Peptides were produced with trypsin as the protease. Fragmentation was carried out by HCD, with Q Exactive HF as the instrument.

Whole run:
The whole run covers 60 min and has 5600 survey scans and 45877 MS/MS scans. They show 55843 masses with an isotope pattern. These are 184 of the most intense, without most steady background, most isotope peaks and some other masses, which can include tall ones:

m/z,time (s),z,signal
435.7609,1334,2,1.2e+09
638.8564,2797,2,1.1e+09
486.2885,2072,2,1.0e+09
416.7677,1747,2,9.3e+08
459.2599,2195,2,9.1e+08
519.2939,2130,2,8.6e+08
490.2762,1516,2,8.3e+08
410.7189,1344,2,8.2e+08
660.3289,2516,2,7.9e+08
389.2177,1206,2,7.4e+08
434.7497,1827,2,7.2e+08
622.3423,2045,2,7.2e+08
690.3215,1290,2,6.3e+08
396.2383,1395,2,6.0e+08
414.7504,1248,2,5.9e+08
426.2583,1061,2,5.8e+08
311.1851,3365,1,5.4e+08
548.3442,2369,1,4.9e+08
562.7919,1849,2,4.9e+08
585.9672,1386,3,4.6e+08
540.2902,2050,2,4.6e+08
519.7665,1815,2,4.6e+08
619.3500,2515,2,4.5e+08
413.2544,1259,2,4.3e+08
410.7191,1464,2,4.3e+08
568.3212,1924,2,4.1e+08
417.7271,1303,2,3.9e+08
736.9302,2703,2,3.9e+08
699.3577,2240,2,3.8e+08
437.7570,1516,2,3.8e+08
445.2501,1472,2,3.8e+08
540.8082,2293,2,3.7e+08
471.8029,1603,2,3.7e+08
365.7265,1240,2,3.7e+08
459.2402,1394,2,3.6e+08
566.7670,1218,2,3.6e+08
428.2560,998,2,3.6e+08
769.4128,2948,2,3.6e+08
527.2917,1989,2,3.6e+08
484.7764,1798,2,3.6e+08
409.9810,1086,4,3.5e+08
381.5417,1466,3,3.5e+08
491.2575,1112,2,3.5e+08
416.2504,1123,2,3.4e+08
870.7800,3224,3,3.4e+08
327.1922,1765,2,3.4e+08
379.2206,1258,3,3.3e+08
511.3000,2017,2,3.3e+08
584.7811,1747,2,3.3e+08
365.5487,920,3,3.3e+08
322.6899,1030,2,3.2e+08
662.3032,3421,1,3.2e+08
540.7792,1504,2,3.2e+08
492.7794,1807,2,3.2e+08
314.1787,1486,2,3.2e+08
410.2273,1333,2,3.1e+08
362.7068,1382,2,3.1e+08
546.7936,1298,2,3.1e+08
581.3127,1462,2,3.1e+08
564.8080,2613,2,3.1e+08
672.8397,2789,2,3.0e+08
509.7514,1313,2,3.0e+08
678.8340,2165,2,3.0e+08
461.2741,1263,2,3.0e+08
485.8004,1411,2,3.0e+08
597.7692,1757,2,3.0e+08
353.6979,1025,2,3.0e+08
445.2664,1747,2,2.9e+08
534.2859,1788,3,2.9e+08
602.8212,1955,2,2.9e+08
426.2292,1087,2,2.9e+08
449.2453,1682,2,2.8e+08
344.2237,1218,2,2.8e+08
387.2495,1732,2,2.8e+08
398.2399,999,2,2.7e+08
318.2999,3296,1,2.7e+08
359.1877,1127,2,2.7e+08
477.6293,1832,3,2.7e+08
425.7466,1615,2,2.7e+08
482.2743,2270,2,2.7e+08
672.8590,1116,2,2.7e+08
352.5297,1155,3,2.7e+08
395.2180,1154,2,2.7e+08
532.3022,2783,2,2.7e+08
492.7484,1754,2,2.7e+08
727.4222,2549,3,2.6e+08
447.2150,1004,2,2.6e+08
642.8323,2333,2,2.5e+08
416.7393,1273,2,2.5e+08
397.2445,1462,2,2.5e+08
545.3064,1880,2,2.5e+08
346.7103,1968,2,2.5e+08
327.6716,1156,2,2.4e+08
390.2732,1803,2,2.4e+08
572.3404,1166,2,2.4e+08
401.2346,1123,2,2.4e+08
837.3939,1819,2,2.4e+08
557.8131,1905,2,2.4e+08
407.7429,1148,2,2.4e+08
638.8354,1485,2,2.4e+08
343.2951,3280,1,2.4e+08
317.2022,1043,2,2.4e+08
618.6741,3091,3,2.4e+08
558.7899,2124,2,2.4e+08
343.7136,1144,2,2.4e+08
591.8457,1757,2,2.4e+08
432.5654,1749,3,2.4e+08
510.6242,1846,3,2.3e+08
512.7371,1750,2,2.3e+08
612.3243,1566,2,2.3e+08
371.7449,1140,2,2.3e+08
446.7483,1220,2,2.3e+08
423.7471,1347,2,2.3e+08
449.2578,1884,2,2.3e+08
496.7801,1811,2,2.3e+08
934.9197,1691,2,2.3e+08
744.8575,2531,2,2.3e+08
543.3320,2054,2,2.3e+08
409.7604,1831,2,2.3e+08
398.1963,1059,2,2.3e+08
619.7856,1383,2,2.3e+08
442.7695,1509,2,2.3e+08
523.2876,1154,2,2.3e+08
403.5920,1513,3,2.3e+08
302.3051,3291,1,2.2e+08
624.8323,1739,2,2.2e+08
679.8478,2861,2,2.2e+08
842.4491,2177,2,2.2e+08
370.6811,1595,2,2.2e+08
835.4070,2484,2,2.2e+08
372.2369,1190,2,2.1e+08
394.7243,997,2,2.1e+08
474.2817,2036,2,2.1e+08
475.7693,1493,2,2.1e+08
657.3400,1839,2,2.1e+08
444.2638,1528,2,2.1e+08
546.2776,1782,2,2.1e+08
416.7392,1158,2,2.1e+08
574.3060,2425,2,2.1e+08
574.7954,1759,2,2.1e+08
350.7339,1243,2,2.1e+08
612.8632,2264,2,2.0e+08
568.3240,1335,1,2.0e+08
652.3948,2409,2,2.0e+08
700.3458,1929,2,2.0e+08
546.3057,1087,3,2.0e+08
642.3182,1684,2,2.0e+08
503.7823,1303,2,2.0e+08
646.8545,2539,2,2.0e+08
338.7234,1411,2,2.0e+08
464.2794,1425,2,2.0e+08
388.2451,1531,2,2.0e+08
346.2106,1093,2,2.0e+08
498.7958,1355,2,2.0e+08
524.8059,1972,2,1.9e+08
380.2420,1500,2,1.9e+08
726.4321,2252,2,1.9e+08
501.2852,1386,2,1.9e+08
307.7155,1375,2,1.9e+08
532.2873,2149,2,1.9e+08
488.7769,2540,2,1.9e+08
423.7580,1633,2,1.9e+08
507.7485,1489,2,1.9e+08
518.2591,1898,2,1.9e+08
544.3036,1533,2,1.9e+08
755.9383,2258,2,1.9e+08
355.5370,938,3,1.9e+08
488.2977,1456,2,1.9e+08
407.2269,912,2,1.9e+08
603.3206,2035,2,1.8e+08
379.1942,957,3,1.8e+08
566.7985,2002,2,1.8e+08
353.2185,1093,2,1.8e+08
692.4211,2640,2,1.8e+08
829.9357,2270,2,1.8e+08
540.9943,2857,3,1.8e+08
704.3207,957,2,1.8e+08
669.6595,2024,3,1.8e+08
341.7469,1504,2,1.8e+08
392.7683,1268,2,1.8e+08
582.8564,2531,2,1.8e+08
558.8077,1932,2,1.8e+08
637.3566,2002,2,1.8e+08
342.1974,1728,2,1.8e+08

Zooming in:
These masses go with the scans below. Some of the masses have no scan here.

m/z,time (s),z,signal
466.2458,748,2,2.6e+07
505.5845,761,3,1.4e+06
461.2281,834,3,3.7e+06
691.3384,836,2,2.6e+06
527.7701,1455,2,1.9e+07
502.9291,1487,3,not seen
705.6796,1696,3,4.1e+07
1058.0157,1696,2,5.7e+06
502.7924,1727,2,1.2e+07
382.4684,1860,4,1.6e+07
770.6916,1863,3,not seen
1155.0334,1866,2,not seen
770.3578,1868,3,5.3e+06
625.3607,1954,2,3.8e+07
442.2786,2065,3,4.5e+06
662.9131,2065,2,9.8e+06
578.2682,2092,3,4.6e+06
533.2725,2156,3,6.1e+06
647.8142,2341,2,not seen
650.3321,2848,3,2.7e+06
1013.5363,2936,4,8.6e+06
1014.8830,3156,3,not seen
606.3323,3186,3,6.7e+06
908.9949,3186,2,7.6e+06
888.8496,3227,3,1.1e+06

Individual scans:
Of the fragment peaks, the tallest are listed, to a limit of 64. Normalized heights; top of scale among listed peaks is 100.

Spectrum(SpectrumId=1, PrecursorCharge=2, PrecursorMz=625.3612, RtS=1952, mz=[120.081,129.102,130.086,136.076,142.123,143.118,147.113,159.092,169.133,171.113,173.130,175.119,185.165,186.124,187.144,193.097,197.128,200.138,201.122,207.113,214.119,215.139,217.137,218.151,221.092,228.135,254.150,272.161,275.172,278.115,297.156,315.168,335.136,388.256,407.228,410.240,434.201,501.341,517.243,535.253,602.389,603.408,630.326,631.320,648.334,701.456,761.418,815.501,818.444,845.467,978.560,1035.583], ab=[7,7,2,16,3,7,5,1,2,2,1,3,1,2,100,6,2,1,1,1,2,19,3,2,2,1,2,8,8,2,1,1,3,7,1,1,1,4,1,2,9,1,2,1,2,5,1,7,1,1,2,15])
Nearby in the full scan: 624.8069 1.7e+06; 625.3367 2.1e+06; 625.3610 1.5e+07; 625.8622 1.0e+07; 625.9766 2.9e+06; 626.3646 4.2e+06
Call: TLGYNVTLLGAK (prob. 99%)
What each peak is: 129.102 (y1-H2O); 130.086 (y1-NH3); 136.076 (Y immonium); 143.118 (int LG-CO); 147.113 (y1); 171.113 (int LG); 186.124 (int NV-CO); 187.144 (a2); 193.097 (int GY-CO); 197.128 (b2-H2O); 200.138 (y2-H2O); 201.122 (y2-NH3); 214.119 (int NV); 215.139 (b2); 218.151 (y2); 221.092 (int GY); 254.150 (b3-H2O); 272.161 (b3); 275.172 (y3); 278.115 (int YN); 297.156 (int NVT-H2O); 315.168 (int NVT); 335.136 (int GYN); 388.256 (y4); 434.201 (int GYNV); 501.341 (y5); 602.389 (y6); 630.326 (b6-H2O); 648.334 (b6); 701.456 (y7); 815.501 (y8); 978.560 (y9); 1035.583 (y10)

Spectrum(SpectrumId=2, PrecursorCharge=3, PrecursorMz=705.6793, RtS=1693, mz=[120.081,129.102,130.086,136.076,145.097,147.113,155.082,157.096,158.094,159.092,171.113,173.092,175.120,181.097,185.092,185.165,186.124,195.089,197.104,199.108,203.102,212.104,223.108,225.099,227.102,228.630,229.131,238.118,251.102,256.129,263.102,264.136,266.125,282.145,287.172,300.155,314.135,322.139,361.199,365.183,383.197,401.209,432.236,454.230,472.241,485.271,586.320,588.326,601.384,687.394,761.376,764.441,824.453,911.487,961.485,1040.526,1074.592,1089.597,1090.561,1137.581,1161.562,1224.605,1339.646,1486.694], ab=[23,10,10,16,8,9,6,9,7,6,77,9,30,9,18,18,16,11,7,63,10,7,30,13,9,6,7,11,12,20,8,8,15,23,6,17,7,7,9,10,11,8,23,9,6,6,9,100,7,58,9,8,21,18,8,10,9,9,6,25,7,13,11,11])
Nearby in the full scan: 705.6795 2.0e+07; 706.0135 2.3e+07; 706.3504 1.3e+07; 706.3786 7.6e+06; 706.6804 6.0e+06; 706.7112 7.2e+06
Call: TPTTARFDSPESHVGVAWR picked at isotope +1 (prob. 90%)
What each peak is: 120.081 (F immonium); 129.102 (int VG-CO); 145.097 (int TA-CO); 155.082 (int TA-H2O); 157.096 (int VG); 158.094 (y1-NH3); 159.092 (W immonium); 171.113 (a2); 173.092 (int TA); 175.120 (y1); 181.097 (b2-H2O); 185.092 (int SP); 197.104 (int SH-CO); 199.108 (b2); 203.102 (int TT); 225.099 (int SH); 227.102 (int PE); 263.102 (int FD); 282.145 (b3-H2O); 300.155 (b3); 314.135 (int SPE); 361.199 (y2); 383.197 (b4-H2O); 401.209 (b4); 432.236 (y3); 454.230 (b5-H2O); 472.241 (b5); 588.326 (y5); 687.394 (y6); 824.453 (y7); 911.487 (y8); 1040.526 (y9); 1137.581 (y10); 1224.605 (y11); 1339.646 (y12); 1486.694 (y13)

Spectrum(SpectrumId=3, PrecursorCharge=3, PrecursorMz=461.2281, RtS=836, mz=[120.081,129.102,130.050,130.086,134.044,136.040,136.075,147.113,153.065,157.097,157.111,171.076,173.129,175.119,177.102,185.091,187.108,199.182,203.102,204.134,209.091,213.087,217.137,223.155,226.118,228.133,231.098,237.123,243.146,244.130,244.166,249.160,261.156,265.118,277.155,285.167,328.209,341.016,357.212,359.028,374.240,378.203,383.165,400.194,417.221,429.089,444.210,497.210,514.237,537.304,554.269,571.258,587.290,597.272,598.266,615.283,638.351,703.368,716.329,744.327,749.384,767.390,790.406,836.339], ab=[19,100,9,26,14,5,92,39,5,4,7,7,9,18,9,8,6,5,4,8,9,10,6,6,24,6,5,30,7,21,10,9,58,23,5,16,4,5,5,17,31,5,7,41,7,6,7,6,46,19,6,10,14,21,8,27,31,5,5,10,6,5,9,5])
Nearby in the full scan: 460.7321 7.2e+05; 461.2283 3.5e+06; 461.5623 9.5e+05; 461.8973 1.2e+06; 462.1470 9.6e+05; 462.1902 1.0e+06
Call: RQDNTETYLNK (prob. 99%)
What each peak is: 129.102 (y1-H2O); 130.086 (y1-NH3); 136.075 (Y immonium); 147.113 (y1); 203.102 (int TE-CO); 213.087 (int TE-H2O); 228.133 (int LN); 231.098 (int TE); 237.123 (int TY-CO); 243.146 (y2-H2O); 244.130 (y2-NH3); 249.160 (int YL-CO); 261.156 (y2); 265.118 (int TY); 277.155 (int YL); 285.167 (b2); 357.212 (y3-NH3); 374.240 (y3); 378.203 (int TYL); 383.165 (b3-NH3); 400.194 (b3); 497.210 (b4-NH3); 514.237 (b4); 537.304 (y4); 587.290 (a5); 597.272 (b5-H2O); 615.283 (b5); 638.351 (y5); 716.329 (a6); 744.327 (b6); 749.384 (y6-H2O); 767.390 (y6)

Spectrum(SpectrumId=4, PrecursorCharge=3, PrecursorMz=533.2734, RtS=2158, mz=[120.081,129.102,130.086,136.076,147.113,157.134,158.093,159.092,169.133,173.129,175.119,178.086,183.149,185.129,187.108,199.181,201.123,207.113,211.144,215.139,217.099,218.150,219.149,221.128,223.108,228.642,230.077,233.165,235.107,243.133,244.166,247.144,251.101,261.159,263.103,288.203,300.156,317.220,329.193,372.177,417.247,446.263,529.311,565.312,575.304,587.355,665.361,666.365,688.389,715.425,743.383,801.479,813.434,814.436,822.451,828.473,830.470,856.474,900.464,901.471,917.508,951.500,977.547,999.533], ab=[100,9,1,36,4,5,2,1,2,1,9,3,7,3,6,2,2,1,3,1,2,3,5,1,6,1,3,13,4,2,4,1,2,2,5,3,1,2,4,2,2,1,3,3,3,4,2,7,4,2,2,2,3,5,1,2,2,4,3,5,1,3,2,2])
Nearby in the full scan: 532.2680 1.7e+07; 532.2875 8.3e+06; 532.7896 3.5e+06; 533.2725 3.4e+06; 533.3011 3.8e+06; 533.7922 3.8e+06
Call: FLNDMFDKGLIER (prob. 98%)
What each peak is: 120.081 (F immonium); 158.093 (y1-NH3); 175.119 (y1); 215.139 (int IE-CO); 230.077 (int ND); 233.165 (a2); 243.133 (int IE); 261.159 (b2); 417.247 (y3); 587.355 (y5); 813.434 (y7-NH3); 830.470 (y7); 977.547 (y8)
Probably co-isolated: FDILEEVAK (2+, m/z 532.29): 147.113 (y1); 218.150 (y2); 263.103 (b2); 317.220 (y3); 446.263 (y4); 575.304 (y5); 688.389 (y6)

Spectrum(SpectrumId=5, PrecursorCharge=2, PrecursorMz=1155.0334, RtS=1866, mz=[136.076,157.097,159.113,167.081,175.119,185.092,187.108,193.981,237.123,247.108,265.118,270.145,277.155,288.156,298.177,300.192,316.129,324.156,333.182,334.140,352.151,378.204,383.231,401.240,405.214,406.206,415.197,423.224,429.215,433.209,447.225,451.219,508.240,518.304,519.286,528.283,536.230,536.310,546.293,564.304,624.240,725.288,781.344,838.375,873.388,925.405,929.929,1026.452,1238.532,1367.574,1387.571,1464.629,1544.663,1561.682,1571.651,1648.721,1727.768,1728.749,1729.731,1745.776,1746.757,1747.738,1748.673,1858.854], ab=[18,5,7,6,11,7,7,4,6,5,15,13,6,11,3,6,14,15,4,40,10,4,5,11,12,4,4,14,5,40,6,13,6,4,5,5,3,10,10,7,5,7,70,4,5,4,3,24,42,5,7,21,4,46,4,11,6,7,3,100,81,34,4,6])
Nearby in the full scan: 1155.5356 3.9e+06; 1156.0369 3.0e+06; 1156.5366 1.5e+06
Call: YTSVLPSPPEPDTSLTC[Carbamidomethyl]SSDR (prob. 99%)
What each peak is: 136.076 (Y immonium); 157.097 (int PS-CO); 159.113 (int SV-CO); 167.081 (int PS-H2O); 175.119 (y1); 185.092 (int PS); 187.108 (int SV); 237.123 (a2); 247.108 (b2-H2O); 265.118 (b2); 270.145 (int TSV-H2O); 288.156 (int TSV); 298.177 (int LPS); 300.192 (int SVL); 324.156 (a3); 334.140 (b3-H2O); 352.151 (b3); 401.240 (int TSVL); 423.224 (a4); 433.209 (b4-H2O); 451.219 (b4); 508.240 (int PSPPE); 536.310 (a5); 546.293 (b5-H2O); 564.304 (b5); 624.240 (y5); 725.288 (y6); 781.344 (y14^2); 838.375 (y7); 873.388 (y16^2); 925.405 (y8); 929.929 (y17^2); 1026.452 (y9); 1238.532 (y11); 1367.574 (y12); 1464.629 (y13); 1544.663 (y14-NH3); 1561.682 (y14); 1648.721 (y15); 1727.768 (y16-H2O); 1728.749 (y16-NH3); 1745.776 (y16); 1858.854 (y17)

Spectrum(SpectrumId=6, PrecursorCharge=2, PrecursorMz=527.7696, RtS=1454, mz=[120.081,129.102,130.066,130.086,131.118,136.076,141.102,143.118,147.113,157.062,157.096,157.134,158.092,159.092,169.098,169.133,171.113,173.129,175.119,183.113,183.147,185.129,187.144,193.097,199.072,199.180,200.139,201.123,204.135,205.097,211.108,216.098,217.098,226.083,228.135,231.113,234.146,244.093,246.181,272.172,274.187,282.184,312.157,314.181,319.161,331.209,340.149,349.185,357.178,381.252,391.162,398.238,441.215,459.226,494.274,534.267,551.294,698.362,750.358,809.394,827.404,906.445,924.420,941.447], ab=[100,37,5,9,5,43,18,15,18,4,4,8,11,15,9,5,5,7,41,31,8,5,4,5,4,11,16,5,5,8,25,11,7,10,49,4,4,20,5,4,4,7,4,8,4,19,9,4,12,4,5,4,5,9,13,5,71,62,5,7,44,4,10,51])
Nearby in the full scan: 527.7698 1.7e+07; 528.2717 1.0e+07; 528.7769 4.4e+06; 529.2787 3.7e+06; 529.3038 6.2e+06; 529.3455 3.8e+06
Call: INEFGYGVR (prob. 99%)
What each peak is: 120.081 (F immonium); 129.102 (int GV-CO); 136.076 (Y immonium); 157.096 (int GV); 158.092 (y1-NH3); 175.119 (y1); 200.139 (a2); 205.097 (int FG); 211.108 (b2-NH3); 216.098 (int NE-CO); 226.083 (int NE-H2O); 228.135 (b2); 244.093 (int NE); 274.187 (y2); 314.181 (y3-NH3); 331.209 (y3); 340.149 (b3-NH3); 357.178 (b3); 391.162 (int NEF); 494.274 (y4); 534.267 (y5-NH3); 551.294 (y5); 698.362 (y6); 809.394 (y7-H2O); 827.404 (y7); 924.420 (y8-NH3); 941.447 (y8)

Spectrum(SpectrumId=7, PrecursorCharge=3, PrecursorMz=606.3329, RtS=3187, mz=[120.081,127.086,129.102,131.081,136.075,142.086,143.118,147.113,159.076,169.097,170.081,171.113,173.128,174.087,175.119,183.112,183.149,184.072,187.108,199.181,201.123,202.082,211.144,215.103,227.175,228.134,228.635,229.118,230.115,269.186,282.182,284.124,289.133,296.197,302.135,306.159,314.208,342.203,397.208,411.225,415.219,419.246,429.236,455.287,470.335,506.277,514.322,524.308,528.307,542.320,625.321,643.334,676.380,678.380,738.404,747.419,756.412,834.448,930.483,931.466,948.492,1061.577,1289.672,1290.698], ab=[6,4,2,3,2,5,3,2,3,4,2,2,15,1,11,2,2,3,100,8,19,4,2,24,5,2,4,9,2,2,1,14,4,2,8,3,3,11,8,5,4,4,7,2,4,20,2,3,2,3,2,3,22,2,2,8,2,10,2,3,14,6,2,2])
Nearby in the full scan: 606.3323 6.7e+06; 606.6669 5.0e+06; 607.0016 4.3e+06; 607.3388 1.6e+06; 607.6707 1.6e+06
Call: DVSLIDLLNSAAVSIMR (prob. 99%)
What each peak is: 131.081 (int SA-CO); 143.118 (int AV-CO); 159.076 (int SA); 171.113 (int AV); 173.128 (int SL-CO); 174.087 (int NS-CO); 175.119 (y1); 183.112 (int SL-H2O); 184.072 (int NS-H2O); 187.108 (a2); 199.181 (int LI-CO); 201.123 (int SL); 202.082 (int NS); 215.103 (b2); 227.175 (int LI); 228.134 (int LN); 229.118 (int ID); 230.115 (int SAA); 284.124 (b3-H2O); 289.133 (y2-NH3); 296.197 (int SLI-H2O); 302.135 (b3); 306.159 (y2); 314.208 (int SLI); 342.203 (int LID); 397.208 (b4-H2O); 415.219 (b4); 419.246 (y3); 429.236 (int SLID); 455.287 (int LIDL); 506.277 (y4); 528.307 (b5); 625.321 (b6-H2O); 643.334 (b6); 676.380 (y6); 738.404 (b7-H2O); 747.419 (y7); 756.412 (b7); 834.448 (y8); 930.483 (y9-H2O); 931.466 (y9-NH3); 948.492 (y9); 1061.577 (y10)

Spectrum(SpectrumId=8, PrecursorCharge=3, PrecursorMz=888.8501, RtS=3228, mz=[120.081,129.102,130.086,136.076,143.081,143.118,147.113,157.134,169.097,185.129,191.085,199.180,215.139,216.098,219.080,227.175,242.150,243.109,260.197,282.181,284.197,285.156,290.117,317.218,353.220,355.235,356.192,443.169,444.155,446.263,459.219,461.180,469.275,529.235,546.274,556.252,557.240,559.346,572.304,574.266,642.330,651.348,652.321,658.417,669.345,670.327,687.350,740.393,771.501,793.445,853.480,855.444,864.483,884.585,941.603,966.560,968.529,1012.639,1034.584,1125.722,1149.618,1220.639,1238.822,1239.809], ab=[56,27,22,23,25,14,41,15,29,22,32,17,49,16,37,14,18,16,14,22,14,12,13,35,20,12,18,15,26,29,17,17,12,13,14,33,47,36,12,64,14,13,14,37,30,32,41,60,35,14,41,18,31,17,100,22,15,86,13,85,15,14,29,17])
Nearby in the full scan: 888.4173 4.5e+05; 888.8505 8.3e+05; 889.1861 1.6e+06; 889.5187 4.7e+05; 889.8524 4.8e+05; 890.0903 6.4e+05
Call: SMAGNIIPAIATTNAIIAGLIVLEGLK (prob. 99%)
What each peak is: 129.102 (y1-H2O); 130.086 (y1-NH3); 147.113 (y1); 157.134 (int AI-CO); 169.097 (int PA); 185.129 (int AI); 191.085 (a2); 199.180 (int II-CO); 216.098 (int TN); 219.080 (b2); 227.175 (int II); 242.150 (int IAG); 243.109 (int AGN); 260.197 (y2); 282.181 (int IPA); 284.197 (int GLI); 285.156 (int GNI); 290.117 (b3); 317.218 (y3); 353.220 (int PAIA); 355.235 (int IIAG); 356.192 (int AGNI); 443.169 (b5-H2O); 444.155 (b5-NH3); 446.263 (y4); 461.180 (b5); 546.274 (a6); 556.252 (b6-H2O); 557.240 (b6-NH3); 559.346 (y5); 574.266 (b6); 658.417 (y6); 669.345 (b7-H2O); 670.327 (b7-NH3); 687.350 (b7); 771.501 (y7); 855.444 (b9); 884.585 (y8); 941.603 (y9); 968.529 (b10); 1012.639 (y10); 1125.722 (y11); 1238.822 (y12)

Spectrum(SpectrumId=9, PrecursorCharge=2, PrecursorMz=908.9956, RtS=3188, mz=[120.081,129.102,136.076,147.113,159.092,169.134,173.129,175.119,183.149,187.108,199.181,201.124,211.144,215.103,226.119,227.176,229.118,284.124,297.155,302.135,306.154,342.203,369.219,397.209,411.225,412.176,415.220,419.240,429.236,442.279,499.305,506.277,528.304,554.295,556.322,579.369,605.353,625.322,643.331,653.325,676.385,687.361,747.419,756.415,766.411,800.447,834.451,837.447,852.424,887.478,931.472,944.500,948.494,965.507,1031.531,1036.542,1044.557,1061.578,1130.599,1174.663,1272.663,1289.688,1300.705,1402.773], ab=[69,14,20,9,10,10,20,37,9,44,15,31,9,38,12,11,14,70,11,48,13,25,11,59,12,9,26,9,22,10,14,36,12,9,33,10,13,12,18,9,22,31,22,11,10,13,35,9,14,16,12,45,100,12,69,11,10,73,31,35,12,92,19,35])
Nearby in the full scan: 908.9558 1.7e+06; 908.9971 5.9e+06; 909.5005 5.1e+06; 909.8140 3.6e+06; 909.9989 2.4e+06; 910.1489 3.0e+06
The same neutral mass as scan 7, at another charge and at about the same time. Shared peaks include that scan's y1, y3, y4, y6, y7, y8, y9 and y10.
Call: DVSLIDLLNSAAVSIMR (prob. 99%)
What each peak is: 173.129 (int SL-CO); 175.119 (y1); 187.108 (a2); 199.181 (int LI-CO); 201.124 (int SL); 215.103 (b2); 227.176 (int LI); 229.118 (int ID); 284.124 (b3-H2O); 302.135 (b3); 342.203 (int LID); 397.209 (b4-H2O); 415.220 (b4); 419.240 (y3); 429.236 (int SLID); 506.277 (y4); 528.304 (b5); 625.322 (b6-H2O); 643.331 (b6); 676.385 (y6); 747.419 (y7); 756.415 (b7); 834.451 (y8); 931.472 (y9-NH3); 948.494 (y9); 1044.557 (y10-NH3); 1061.578 (y10); 1174.663 (y11); 1272.663 (y12-NH3); 1289.688 (y12); 1402.773 (y13)

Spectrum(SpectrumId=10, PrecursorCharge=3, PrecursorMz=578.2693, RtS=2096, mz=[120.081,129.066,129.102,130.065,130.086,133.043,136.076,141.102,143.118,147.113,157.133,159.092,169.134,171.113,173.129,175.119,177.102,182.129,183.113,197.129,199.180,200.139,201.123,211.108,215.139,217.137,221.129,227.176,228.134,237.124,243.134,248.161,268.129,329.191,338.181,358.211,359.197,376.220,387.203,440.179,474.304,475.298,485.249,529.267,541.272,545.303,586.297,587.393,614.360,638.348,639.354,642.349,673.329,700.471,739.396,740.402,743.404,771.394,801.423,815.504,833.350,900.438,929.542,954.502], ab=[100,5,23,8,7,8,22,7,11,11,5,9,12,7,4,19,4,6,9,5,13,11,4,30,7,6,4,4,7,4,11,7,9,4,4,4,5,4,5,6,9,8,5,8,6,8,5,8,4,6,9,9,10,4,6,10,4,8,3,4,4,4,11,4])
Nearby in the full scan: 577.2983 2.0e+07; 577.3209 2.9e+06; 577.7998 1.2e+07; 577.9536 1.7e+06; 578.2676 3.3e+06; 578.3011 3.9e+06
Call: RWWIEEC[Carbamidomethyl]STFYR (prob. 99%)
What each peak is: 120.081 (F immonium); 133.043 (C(cam) immonium); 136.076 (Y immonium); 159.092 (W immonium); 175.119 (y1); 338.181 (y2); 485.249 (y3); 529.267 (b3); 586.297 (y4); 614.360 (a4); 642.349 (b4); 673.329 (y5); 771.394 (b5); 833.350 (y6); 900.438 (b6)

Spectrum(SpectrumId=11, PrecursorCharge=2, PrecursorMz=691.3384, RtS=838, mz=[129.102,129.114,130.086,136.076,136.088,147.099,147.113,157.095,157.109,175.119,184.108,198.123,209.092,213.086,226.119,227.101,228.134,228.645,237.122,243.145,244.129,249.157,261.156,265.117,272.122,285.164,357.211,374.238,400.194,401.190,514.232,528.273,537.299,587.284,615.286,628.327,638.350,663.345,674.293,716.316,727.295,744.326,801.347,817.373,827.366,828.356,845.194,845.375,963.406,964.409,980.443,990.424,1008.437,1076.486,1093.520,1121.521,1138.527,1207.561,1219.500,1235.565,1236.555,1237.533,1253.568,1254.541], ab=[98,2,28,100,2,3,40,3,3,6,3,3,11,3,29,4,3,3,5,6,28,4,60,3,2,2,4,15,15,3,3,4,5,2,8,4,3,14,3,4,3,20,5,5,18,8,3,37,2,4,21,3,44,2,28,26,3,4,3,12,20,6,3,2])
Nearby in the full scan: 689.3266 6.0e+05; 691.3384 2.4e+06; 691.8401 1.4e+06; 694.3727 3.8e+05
Same neutral mass as scan 3, in a different charge state and at about the same time. Shared peaks include that scan's b4, b5, b6, y1, y2, y3, y4 and y5.
Call: RQDNTETYLNK (prob. 99%)
What each peak is: 129.102 (y1-H2O); 129.114 (a1); 130.086 (y1-NH3); 136.076 (Y immonium); 147.113 (y1); 228.134 (int LN); 237.122 (int TY-CO); 243.145 (y2-H2O); 244.129 (y2-NH3); 261.156 (y2); 265.117 (int TY); 285.164 (b2); 357.211 (y3-NH3); 374.238 (y3); 400.194 (b3); 514.232 (b4); 537.299 (y4); 615.286 (b5); 638.350 (y5); 727.295 (b6-NH3); 744.326 (b6); 827.366 (b7-H2O); 845.375 (b7); 980.443 (a8); 990.424 (b8-H2O); 1008.437 (b8); 1093.520 (a9); 1121.521 (b9); 1207.561 (y10-H2O); 1235.565 (b10)

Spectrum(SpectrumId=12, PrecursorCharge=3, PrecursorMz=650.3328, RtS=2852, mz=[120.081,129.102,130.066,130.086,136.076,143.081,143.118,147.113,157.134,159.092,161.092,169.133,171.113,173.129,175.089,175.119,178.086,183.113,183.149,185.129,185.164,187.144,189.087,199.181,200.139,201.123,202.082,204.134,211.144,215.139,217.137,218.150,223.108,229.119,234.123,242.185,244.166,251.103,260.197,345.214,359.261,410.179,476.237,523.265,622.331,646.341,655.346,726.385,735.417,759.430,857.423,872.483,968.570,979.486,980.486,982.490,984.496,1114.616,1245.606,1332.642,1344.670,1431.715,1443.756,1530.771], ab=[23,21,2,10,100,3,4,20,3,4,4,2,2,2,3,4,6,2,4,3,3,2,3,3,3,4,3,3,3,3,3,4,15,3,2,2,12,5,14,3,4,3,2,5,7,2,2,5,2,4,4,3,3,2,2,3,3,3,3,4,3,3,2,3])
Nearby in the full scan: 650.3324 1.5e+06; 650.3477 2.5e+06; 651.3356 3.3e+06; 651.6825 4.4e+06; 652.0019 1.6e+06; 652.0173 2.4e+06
Call: SGHQLVLDELMAYFTPK (prob. 99%)
What each peak is: 120.081 (F immonium); 129.102 (y1-H2O); 130.086 (y1-NH3); 136.076 (Y immonium); 147.113 (y1); 201.123 (int LD-CO); 229.119 (int LD); 244.166 (y2); 345.214 (y3); 410.179 (b4); 523.265 (b5); 622.331 (b6); 655.346 (y5); 726.385 (y6); 735.417 (b7); 857.423 (y7); 979.486 (b9); 980.486 (b9 M+1)

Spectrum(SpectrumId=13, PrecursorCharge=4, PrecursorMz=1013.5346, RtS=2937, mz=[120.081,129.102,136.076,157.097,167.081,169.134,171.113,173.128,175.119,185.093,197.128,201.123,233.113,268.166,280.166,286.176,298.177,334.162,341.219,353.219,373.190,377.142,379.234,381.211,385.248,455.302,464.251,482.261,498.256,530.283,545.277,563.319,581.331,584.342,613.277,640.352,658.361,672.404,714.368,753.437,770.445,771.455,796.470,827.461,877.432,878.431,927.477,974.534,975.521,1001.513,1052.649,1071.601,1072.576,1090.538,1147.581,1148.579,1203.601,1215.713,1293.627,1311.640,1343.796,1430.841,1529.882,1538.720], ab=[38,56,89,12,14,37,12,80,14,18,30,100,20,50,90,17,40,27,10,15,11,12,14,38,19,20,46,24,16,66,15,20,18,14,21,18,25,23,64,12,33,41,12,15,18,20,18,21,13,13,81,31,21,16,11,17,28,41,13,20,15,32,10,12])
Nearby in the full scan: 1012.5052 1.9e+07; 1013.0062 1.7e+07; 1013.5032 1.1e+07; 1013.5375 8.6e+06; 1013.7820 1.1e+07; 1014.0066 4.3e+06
Call: KVAGVESVGFGGDYDGVTGLPTGLEDVSKYPALVAELLAR picked at isotope +1 (prob. 90%)
What each peak is: 120.081 (F immonium); 136.076 (Y immonium); 175.119 (y1); 268.166 (int GLP); 455.302 (b5); 498.256 (int PTGLE); 581.331 (int PALVAE); 584.342 (b6); 672.404 (y6); 770.445 (b8); 771.455 (b8 M+1); 827.461 (b9); 974.534 (b10); 1052.649 (y10); 1071.601 (y20^2); 1203.601 (b13); 1215.713 (y11); 1343.796 (y12); 1430.841 (y13); 1538.720 (b16)

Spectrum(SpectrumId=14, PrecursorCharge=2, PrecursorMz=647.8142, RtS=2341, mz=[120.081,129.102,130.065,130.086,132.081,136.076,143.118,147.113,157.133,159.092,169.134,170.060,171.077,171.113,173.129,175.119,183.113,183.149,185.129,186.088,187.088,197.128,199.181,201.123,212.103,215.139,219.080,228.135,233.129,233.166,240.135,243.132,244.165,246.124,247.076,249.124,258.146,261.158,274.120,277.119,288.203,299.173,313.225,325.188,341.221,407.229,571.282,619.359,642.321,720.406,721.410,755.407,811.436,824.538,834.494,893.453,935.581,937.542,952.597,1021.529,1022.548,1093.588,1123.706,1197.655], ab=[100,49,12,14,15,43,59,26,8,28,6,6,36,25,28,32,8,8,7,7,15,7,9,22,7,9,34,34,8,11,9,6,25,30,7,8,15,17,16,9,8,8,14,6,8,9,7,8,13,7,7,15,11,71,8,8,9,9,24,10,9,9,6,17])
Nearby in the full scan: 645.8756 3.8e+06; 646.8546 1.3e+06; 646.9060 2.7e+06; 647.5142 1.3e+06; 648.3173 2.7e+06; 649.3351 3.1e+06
Call: SWQFDWALNK (prob. 90%)
What each peak is: 120.081 (F immonium); 129.102 (y1-H2O); 130.086 (y1-NH3); 147.113 (y1); 159.092 (W immonium); 246.124 (a2); 261.158 (y2); 274.120 (b2); 299.173 (int ALN); 893.453 (y7); 1021.529 (y8)

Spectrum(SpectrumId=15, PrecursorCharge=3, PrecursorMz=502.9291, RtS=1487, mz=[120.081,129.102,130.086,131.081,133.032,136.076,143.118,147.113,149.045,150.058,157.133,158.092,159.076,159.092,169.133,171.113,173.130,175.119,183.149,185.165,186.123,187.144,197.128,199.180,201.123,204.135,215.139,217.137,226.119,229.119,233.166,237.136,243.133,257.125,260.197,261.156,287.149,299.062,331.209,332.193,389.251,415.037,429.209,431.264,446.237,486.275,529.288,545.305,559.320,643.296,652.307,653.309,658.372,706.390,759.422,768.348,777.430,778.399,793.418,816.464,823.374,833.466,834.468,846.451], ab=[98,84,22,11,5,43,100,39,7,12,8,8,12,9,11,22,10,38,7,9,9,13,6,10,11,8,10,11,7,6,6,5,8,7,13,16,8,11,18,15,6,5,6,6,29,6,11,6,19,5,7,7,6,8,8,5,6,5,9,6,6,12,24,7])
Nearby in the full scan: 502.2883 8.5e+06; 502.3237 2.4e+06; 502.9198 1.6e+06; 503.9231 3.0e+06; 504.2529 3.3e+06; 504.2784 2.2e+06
Call: ASYVHGVTFNVAGGK (prob. 99%)
What each peak is: 120.081 (F immonium); 129.102 (y1-H2O); 130.086 (y1-NH3); 131.081 (y3^2); 136.076 (Y immonium); 147.113 (y1); 159.076 (b2); 186.123 (y2-H2O); 204.135 (y2); 261.156 (y3); 332.193 (y4); 431.264 (y5); 545.305 (y6); 793.418 (y8)

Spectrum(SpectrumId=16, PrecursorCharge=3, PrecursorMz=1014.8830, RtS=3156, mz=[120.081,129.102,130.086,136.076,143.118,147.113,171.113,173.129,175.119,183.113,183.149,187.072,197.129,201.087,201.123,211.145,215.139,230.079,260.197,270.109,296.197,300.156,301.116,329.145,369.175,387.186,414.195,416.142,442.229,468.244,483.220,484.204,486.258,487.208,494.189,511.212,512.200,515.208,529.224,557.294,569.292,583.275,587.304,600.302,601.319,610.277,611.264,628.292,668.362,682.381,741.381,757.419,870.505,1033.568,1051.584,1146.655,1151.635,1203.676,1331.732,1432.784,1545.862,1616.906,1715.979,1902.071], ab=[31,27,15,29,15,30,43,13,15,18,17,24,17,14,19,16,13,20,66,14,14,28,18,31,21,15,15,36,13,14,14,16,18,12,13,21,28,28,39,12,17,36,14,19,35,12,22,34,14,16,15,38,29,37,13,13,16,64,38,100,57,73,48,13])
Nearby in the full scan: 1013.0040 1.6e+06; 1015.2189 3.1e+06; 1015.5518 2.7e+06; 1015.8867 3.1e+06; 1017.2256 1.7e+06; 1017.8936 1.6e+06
Call: IGENDVITVAESVVAITQGLYIRPEDLK (prob. 99%)
What each peak is: 129.102 (y1-H2O); 130.086 (y1-NH3); 136.076 (Y immonium); 143.118 (a2); 147.113 (y1); 171.113 (b2); 173.129 (int TV-CO); 183.113 (int TV-H2O); 187.072 (int GE); 197.129 (int IT-H2O); 201.087 (int AE); 201.123 (int TV); 215.139 (int IT); 230.079 (int ND); 260.197 (y2); 300.156 (b3); 301.116 (int GEN); 329.145 (int NDV); 387.186 (int VAES); 414.195 (b4); 416.142 (int GEND); 442.229 (int NDVI); 486.258 (y4-H2O); 511.212 (b5-H2O); 512.200 (b5-NH3); 529.224 (b5); 600.302 (a6); 601.319 (y5); 610.277 (b6-H2O); 611.264 (b6-NH3); 628.292 (b6); 741.381 (b7); 757.419 (y6); 870.505 (y7); 1033.568 (y8); 1051.584 (y19^2); 1146.655 (y9); 1151.635 (y21^2); 1203.676 (y10); 1331.732 (y11); 1432.784 (y12); 1545.862 (y13); 1616.906 (y14); 1715.979 (y15); 1902.071 (y17)

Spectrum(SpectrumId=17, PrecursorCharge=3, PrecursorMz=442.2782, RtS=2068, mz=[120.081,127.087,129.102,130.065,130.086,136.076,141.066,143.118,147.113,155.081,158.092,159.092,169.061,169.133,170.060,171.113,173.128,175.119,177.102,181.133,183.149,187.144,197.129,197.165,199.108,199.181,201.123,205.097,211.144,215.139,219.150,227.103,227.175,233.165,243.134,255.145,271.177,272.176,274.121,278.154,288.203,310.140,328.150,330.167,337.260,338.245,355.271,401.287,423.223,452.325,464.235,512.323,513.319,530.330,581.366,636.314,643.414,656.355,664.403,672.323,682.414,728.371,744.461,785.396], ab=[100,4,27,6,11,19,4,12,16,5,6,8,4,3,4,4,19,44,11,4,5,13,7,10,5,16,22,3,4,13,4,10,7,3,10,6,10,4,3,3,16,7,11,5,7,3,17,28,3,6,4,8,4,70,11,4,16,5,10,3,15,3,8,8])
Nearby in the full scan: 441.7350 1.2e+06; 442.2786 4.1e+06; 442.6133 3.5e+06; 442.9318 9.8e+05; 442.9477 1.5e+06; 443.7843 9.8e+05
Call: KLLPETIELLR (prob. 99%)
What each peak is: 158.092 (y1-NH3); 169.133 (b3-H2O^2); 175.119 (y1); 271.177 (y2-NH3); 288.203 (y2); 310.140 (int PET-H2O); 328.150 (int PET); 337.260 (b3-H2O); 338.245 (b3-NH3); 355.271 (b3); 401.287 (y3); 452.325 (b4); 512.323 (y4-H2O); 530.330 (y4); 581.366 (b5); 643.414 (y5); 664.403 (b6-H2O); 682.414 (b6); 744.461 (y6)

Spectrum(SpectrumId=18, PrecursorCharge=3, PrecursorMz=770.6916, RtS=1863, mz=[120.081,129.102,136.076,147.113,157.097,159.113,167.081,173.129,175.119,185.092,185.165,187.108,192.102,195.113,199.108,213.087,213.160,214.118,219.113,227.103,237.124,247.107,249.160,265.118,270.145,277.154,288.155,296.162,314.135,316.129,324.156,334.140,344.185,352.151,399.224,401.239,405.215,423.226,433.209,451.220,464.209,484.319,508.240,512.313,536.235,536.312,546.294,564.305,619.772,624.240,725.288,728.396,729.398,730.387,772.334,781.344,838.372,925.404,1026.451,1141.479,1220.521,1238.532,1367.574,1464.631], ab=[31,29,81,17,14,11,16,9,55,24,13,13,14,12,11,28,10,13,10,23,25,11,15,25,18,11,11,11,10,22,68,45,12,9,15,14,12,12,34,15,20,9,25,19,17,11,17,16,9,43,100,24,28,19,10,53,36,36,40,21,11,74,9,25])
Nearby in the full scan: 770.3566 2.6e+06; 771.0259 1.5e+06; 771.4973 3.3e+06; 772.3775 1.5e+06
Call: YTSVLPSPPEPDTSLTC[Carbamidomethyl]SSDR picked at isotope +1 (prob. 99%)
What each peak is: 136.076 (Y immonium); 157.097 (int PS-CO); 159.113 (int SV-CO); 167.081 (int PS-H2O); 175.119 (y1); 185.092 (int PS); 185.165 (int VL-CO); 187.108 (int SV); 195.113 (int PP); 199.108 (int PE-CO); 213.087 (int PD); 213.160 (int VL); 227.103 (int PE); 237.124 (a2); 247.107 (b2-H2O); 265.118 (b2); 270.145 (int TSV-H2O); 288.155 (int TSV); 314.135 (int PDT); 324.156 (a3); 334.140 (b3-H2O); 352.151 (b3); 401.239 (int TSVL); 423.226 (a4); 433.209 (b4-H2O); 451.220 (b4); 464.209 (y4); 508.240 (int PSPPE); 536.235 (int PPEPD); 536.312 (a5); 546.294 (b5-H2O); 564.305 (b5); 619.772 (y11^2); 624.240 (y5); 725.288 (y6); 772.334 (y14-H2O^2); 781.344 (y14^2); 838.372 (y7); 925.404 (y8); 1026.451 (y9); 1141.479 (y10); 1220.521 (y11-H2O); 1238.532 (y11); 1367.574 (y12); 1464.631 (y13)

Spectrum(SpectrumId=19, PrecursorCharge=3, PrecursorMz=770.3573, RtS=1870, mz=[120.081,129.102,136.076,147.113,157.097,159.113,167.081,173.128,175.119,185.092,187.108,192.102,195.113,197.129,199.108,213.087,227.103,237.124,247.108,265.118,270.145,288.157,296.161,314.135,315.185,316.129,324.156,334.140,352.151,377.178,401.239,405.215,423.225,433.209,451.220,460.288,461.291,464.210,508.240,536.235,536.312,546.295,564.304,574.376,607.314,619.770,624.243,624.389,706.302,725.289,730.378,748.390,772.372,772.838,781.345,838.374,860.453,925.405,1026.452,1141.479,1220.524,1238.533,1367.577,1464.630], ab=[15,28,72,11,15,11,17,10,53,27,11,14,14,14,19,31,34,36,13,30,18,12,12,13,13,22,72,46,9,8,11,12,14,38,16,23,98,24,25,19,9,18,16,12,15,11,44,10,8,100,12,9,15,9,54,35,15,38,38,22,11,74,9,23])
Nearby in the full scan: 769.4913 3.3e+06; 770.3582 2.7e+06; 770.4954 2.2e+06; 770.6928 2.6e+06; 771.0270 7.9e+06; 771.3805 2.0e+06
The same neutral mass as scan 5, at another charge and at about the same time. The peaks in common include that scan's y6, y7, y8, y9, y11, y12, y13 and y14^2.
Call: YTSVLPSPPEPDTSLTC[Carbamidomethyl]SSDR (prob. 99%)
What each peak is: 136.076 (Y immonium); 157.097 (int PS-CO); 159.113 (int SV-CO); 167.081 (int PS-H2O); 175.119 (y1); 185.092 (int PS); 187.108 (int SV); 195.113 (int PP); 199.108 (int PE-CO); 213.087 (int PD); 227.103 (int PE); 237.124 (a2); 247.108 (b2-H2O); 265.118 (b2); 270.145 (int TSV-H2O); 288.157 (int TSV); 314.135 (int PDT); 324.156 (a3); 334.140 (b3-H2O); 352.151 (b3); 377.178 (y3); 401.239 (int TSVL); 423.225 (a4); 433.209 (b4-H2O); 451.220 (b4); 464.210 (y4); 508.240 (int PSPPE); 536.235 (int PPEPD); 536.312 (a5); 546.295 (b5-H2O); 564.304 (b5); 619.770 (y11^2); 624.243 (y5); 725.289 (y6); 730.378 (b7-H2O); 748.390 (b7); 772.838 (y14-NH3^2); 781.345 (y14^2); 838.374 (y7); 925.405 (y8); 1026.452 (y9); 1141.479 (y10); 1220.524 (y11-H2O); 1238.533 (y11); 1367.577 (y12); 1464.630 (y13)

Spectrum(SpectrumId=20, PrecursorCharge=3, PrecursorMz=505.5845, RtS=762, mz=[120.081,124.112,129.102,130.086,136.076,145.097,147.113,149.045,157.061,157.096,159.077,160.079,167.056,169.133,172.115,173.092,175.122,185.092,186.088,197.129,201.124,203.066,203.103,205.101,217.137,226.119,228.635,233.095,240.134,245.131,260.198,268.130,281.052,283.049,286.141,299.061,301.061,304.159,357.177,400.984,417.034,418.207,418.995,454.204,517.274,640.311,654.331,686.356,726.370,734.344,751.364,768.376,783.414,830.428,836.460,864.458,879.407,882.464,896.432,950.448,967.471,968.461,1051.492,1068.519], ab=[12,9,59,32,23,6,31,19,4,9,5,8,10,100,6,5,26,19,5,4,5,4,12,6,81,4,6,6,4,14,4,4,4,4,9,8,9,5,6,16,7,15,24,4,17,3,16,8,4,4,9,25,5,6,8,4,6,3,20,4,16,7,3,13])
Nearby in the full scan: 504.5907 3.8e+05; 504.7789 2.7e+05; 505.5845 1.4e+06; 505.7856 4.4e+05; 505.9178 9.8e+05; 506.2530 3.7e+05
Call: IMTTTAQNHVNER (prob. 99%)
What each peak is: 175.122 (y1); 217.137 (a2); 245.131 (b2); 304.159 (y2); 418.207 (y3); 517.274 (y4); 654.331 (y5); 768.376 (y6); 879.407 (y7-NH3); 896.432 (y7); 950.448 (y8-NH3); 967.471 (y8); 1051.492 (y9-NH3); 1068.519 (y9)

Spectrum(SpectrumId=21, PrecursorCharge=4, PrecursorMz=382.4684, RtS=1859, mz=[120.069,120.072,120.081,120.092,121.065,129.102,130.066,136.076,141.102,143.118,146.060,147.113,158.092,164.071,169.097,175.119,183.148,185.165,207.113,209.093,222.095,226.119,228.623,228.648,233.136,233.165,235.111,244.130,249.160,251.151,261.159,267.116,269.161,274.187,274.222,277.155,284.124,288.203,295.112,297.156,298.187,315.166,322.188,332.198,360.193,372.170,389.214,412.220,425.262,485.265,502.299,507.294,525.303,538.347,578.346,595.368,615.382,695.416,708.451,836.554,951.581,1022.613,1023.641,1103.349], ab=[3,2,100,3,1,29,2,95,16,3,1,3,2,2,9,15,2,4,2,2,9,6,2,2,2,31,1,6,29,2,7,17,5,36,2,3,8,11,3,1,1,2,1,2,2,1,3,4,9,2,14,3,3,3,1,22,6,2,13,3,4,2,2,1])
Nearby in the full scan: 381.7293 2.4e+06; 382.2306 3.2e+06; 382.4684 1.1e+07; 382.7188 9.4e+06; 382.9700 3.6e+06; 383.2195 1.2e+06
Call: MYLPADKLGLHLR (prob. 99%)
What each peak is: 136.076 (Y immonium); 158.092 (y1-NH3); 175.119 (y1); 267.116 (a2); 284.124 (int PAD); 288.203 (y2); 295.112 (b2); 298.187 (y5^2); 315.166 (int ADK); 412.220 (int PADK); 425.262 (y3); 525.303 (int PADKL); 538.347 (y4); 578.346 (y5-NH3); 595.368 (y5); 708.451 (y6); 836.554 (y7); 951.581 (y8); 1022.613 (y9)

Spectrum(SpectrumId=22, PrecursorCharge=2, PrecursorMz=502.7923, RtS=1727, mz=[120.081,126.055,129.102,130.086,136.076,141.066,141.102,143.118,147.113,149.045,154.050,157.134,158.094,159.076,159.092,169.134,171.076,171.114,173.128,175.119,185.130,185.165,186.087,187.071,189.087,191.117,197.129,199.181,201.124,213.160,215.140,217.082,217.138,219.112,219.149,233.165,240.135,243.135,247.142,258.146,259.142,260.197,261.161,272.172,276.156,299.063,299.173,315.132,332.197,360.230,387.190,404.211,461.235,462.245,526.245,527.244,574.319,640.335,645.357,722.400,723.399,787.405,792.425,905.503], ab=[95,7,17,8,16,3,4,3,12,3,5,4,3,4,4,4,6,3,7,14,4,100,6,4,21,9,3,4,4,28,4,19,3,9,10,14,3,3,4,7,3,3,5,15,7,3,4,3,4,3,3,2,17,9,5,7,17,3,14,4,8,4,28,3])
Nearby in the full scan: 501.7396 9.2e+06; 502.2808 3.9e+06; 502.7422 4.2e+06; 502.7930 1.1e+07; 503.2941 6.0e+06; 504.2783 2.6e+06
Call: VIFALGQEK (prob. 99%)
What each peak is: 120.081 (F immonium); 129.102 (y1-H2O); 130.086 (y1-NH3); 143.118 (int LG-CO); 147.113 (y1); 157.134 (int AL-CO); 158.094 (int GQ-CO); 171.114 (int LG); 185.130 (int AL); 185.165 (a2); 186.087 (int GQ); 191.117 (int FA-CO); 213.160 (b2); 219.112 (int FA); 233.165 (int IF-CO); 258.146 (y2-H2O); 261.161 (int IF); 276.156 (y2); 299.173 (int LGQ); 315.132 (int GQE); 332.197 (int IFA); 360.230 (b3); 387.190 (y3-NH3); 404.211 (y3); 461.235 (y4); 574.319 (y5); 645.357 (y6); 792.425 (y7); 905.503 (y8)

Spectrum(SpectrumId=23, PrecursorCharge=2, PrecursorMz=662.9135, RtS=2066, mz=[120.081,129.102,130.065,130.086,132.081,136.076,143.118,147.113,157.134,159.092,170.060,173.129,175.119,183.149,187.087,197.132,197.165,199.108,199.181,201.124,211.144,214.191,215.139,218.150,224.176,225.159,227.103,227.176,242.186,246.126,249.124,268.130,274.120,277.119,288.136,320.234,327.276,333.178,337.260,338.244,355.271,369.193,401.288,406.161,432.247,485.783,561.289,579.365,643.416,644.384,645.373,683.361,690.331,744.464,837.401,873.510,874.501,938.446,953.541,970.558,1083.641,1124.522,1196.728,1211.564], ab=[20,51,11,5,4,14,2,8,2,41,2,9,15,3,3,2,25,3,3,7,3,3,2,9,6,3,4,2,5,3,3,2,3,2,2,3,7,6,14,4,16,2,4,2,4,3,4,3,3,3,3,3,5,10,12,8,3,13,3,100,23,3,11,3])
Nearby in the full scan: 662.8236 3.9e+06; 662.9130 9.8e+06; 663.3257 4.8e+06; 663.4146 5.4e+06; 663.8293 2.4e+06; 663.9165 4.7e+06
Same neutral mass as scan 17, at another charge and at about the same time. Shared peaks include scan 17's b3, y1, y3, y5 and y6.
Call: KLLPETIELLR (prob. 99%)
What each peak is: 175.119 (y1); 183.149 (int LP-CO); 199.108 (int PE-CO); 199.181 (int LL-CO); 211.144 (int LP); 214.191 (a2); 215.139 (int TI); 224.176 (b2-H2O); 225.159 (b2-NH3); 227.103 (int PE); 227.176 (int LL); 242.186 (b2); 327.276 (a3); 337.260 (b3-H2O); 338.244 (b3-NH3); 355.271 (b3); 401.288 (y3); 485.783 (y8^2); 643.416 (y5); 683.361 (int PETIEL); 744.464 (y6); 873.510 (y7); 953.541 (y8-NH3); 970.558 (y8); 1083.641 (y9); 1196.728 (y10)
Probably co-isolated: LSWTFEEVDAK (2+, m/z 662.82): 147.113 (y1); 201.124 (b2); 218.150 (y2); 333.178 (y3); 432.247 (y4); 561.289 (y5); 690.331 (y6); 837.401 (y7); 938.446 (y8); 1124.522 (y9); 1211.564 (y10)

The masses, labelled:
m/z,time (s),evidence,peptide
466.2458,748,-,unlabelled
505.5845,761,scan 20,IMTTTAQNHVNER
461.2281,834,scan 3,RQDNTETYLNK
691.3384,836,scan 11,RQDNTETYLNK
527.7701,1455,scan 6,INEFGYGVR
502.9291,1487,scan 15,ASYVHGVTFNVAGGK
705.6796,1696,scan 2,TPTTARFDSPESHVGVAWR picked at isotope +1
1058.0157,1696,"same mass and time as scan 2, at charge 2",TPTTARFDSPESHVGVAWR picked at isotope +1
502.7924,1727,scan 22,VIFALGQEK
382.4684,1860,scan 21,MYLPADKLGLHLR
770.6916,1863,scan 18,YTSVLPSPPEPDTSLTC[Carbamidomethyl]SSDR picked at isotope +1
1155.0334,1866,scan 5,YTSVLPSPPEPDTSLTC[Carbamidomethyl]SSDR
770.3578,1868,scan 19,YTSVLPSPPEPDTSLTC[Carbamidomethyl]SSDR
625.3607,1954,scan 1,TLGYNVTLLGAK
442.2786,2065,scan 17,KLLPETIELLR
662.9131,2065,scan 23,KLLPETIELLR
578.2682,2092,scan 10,RWWIEEC[Carbamidomethyl]STFYR
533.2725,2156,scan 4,FLNDMFDKGLIER
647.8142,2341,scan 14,SWQFDWALNK
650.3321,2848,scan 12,SGHQLVLDELMAYFTPK
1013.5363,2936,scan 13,KVAGVESVGFGGDYDGVTGLPTGLEDVSKYPALVAELLAR picked at isotope +1
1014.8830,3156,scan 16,IGENDVITVAESVVAITQGLYIRPEDLK
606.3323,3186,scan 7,DVSLIDLLNSAAVSIMR
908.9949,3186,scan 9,DVSLIDLLNSAAVSIMR
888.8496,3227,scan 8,SMAGNIIPAIATTNAIIAGLIVLEGLK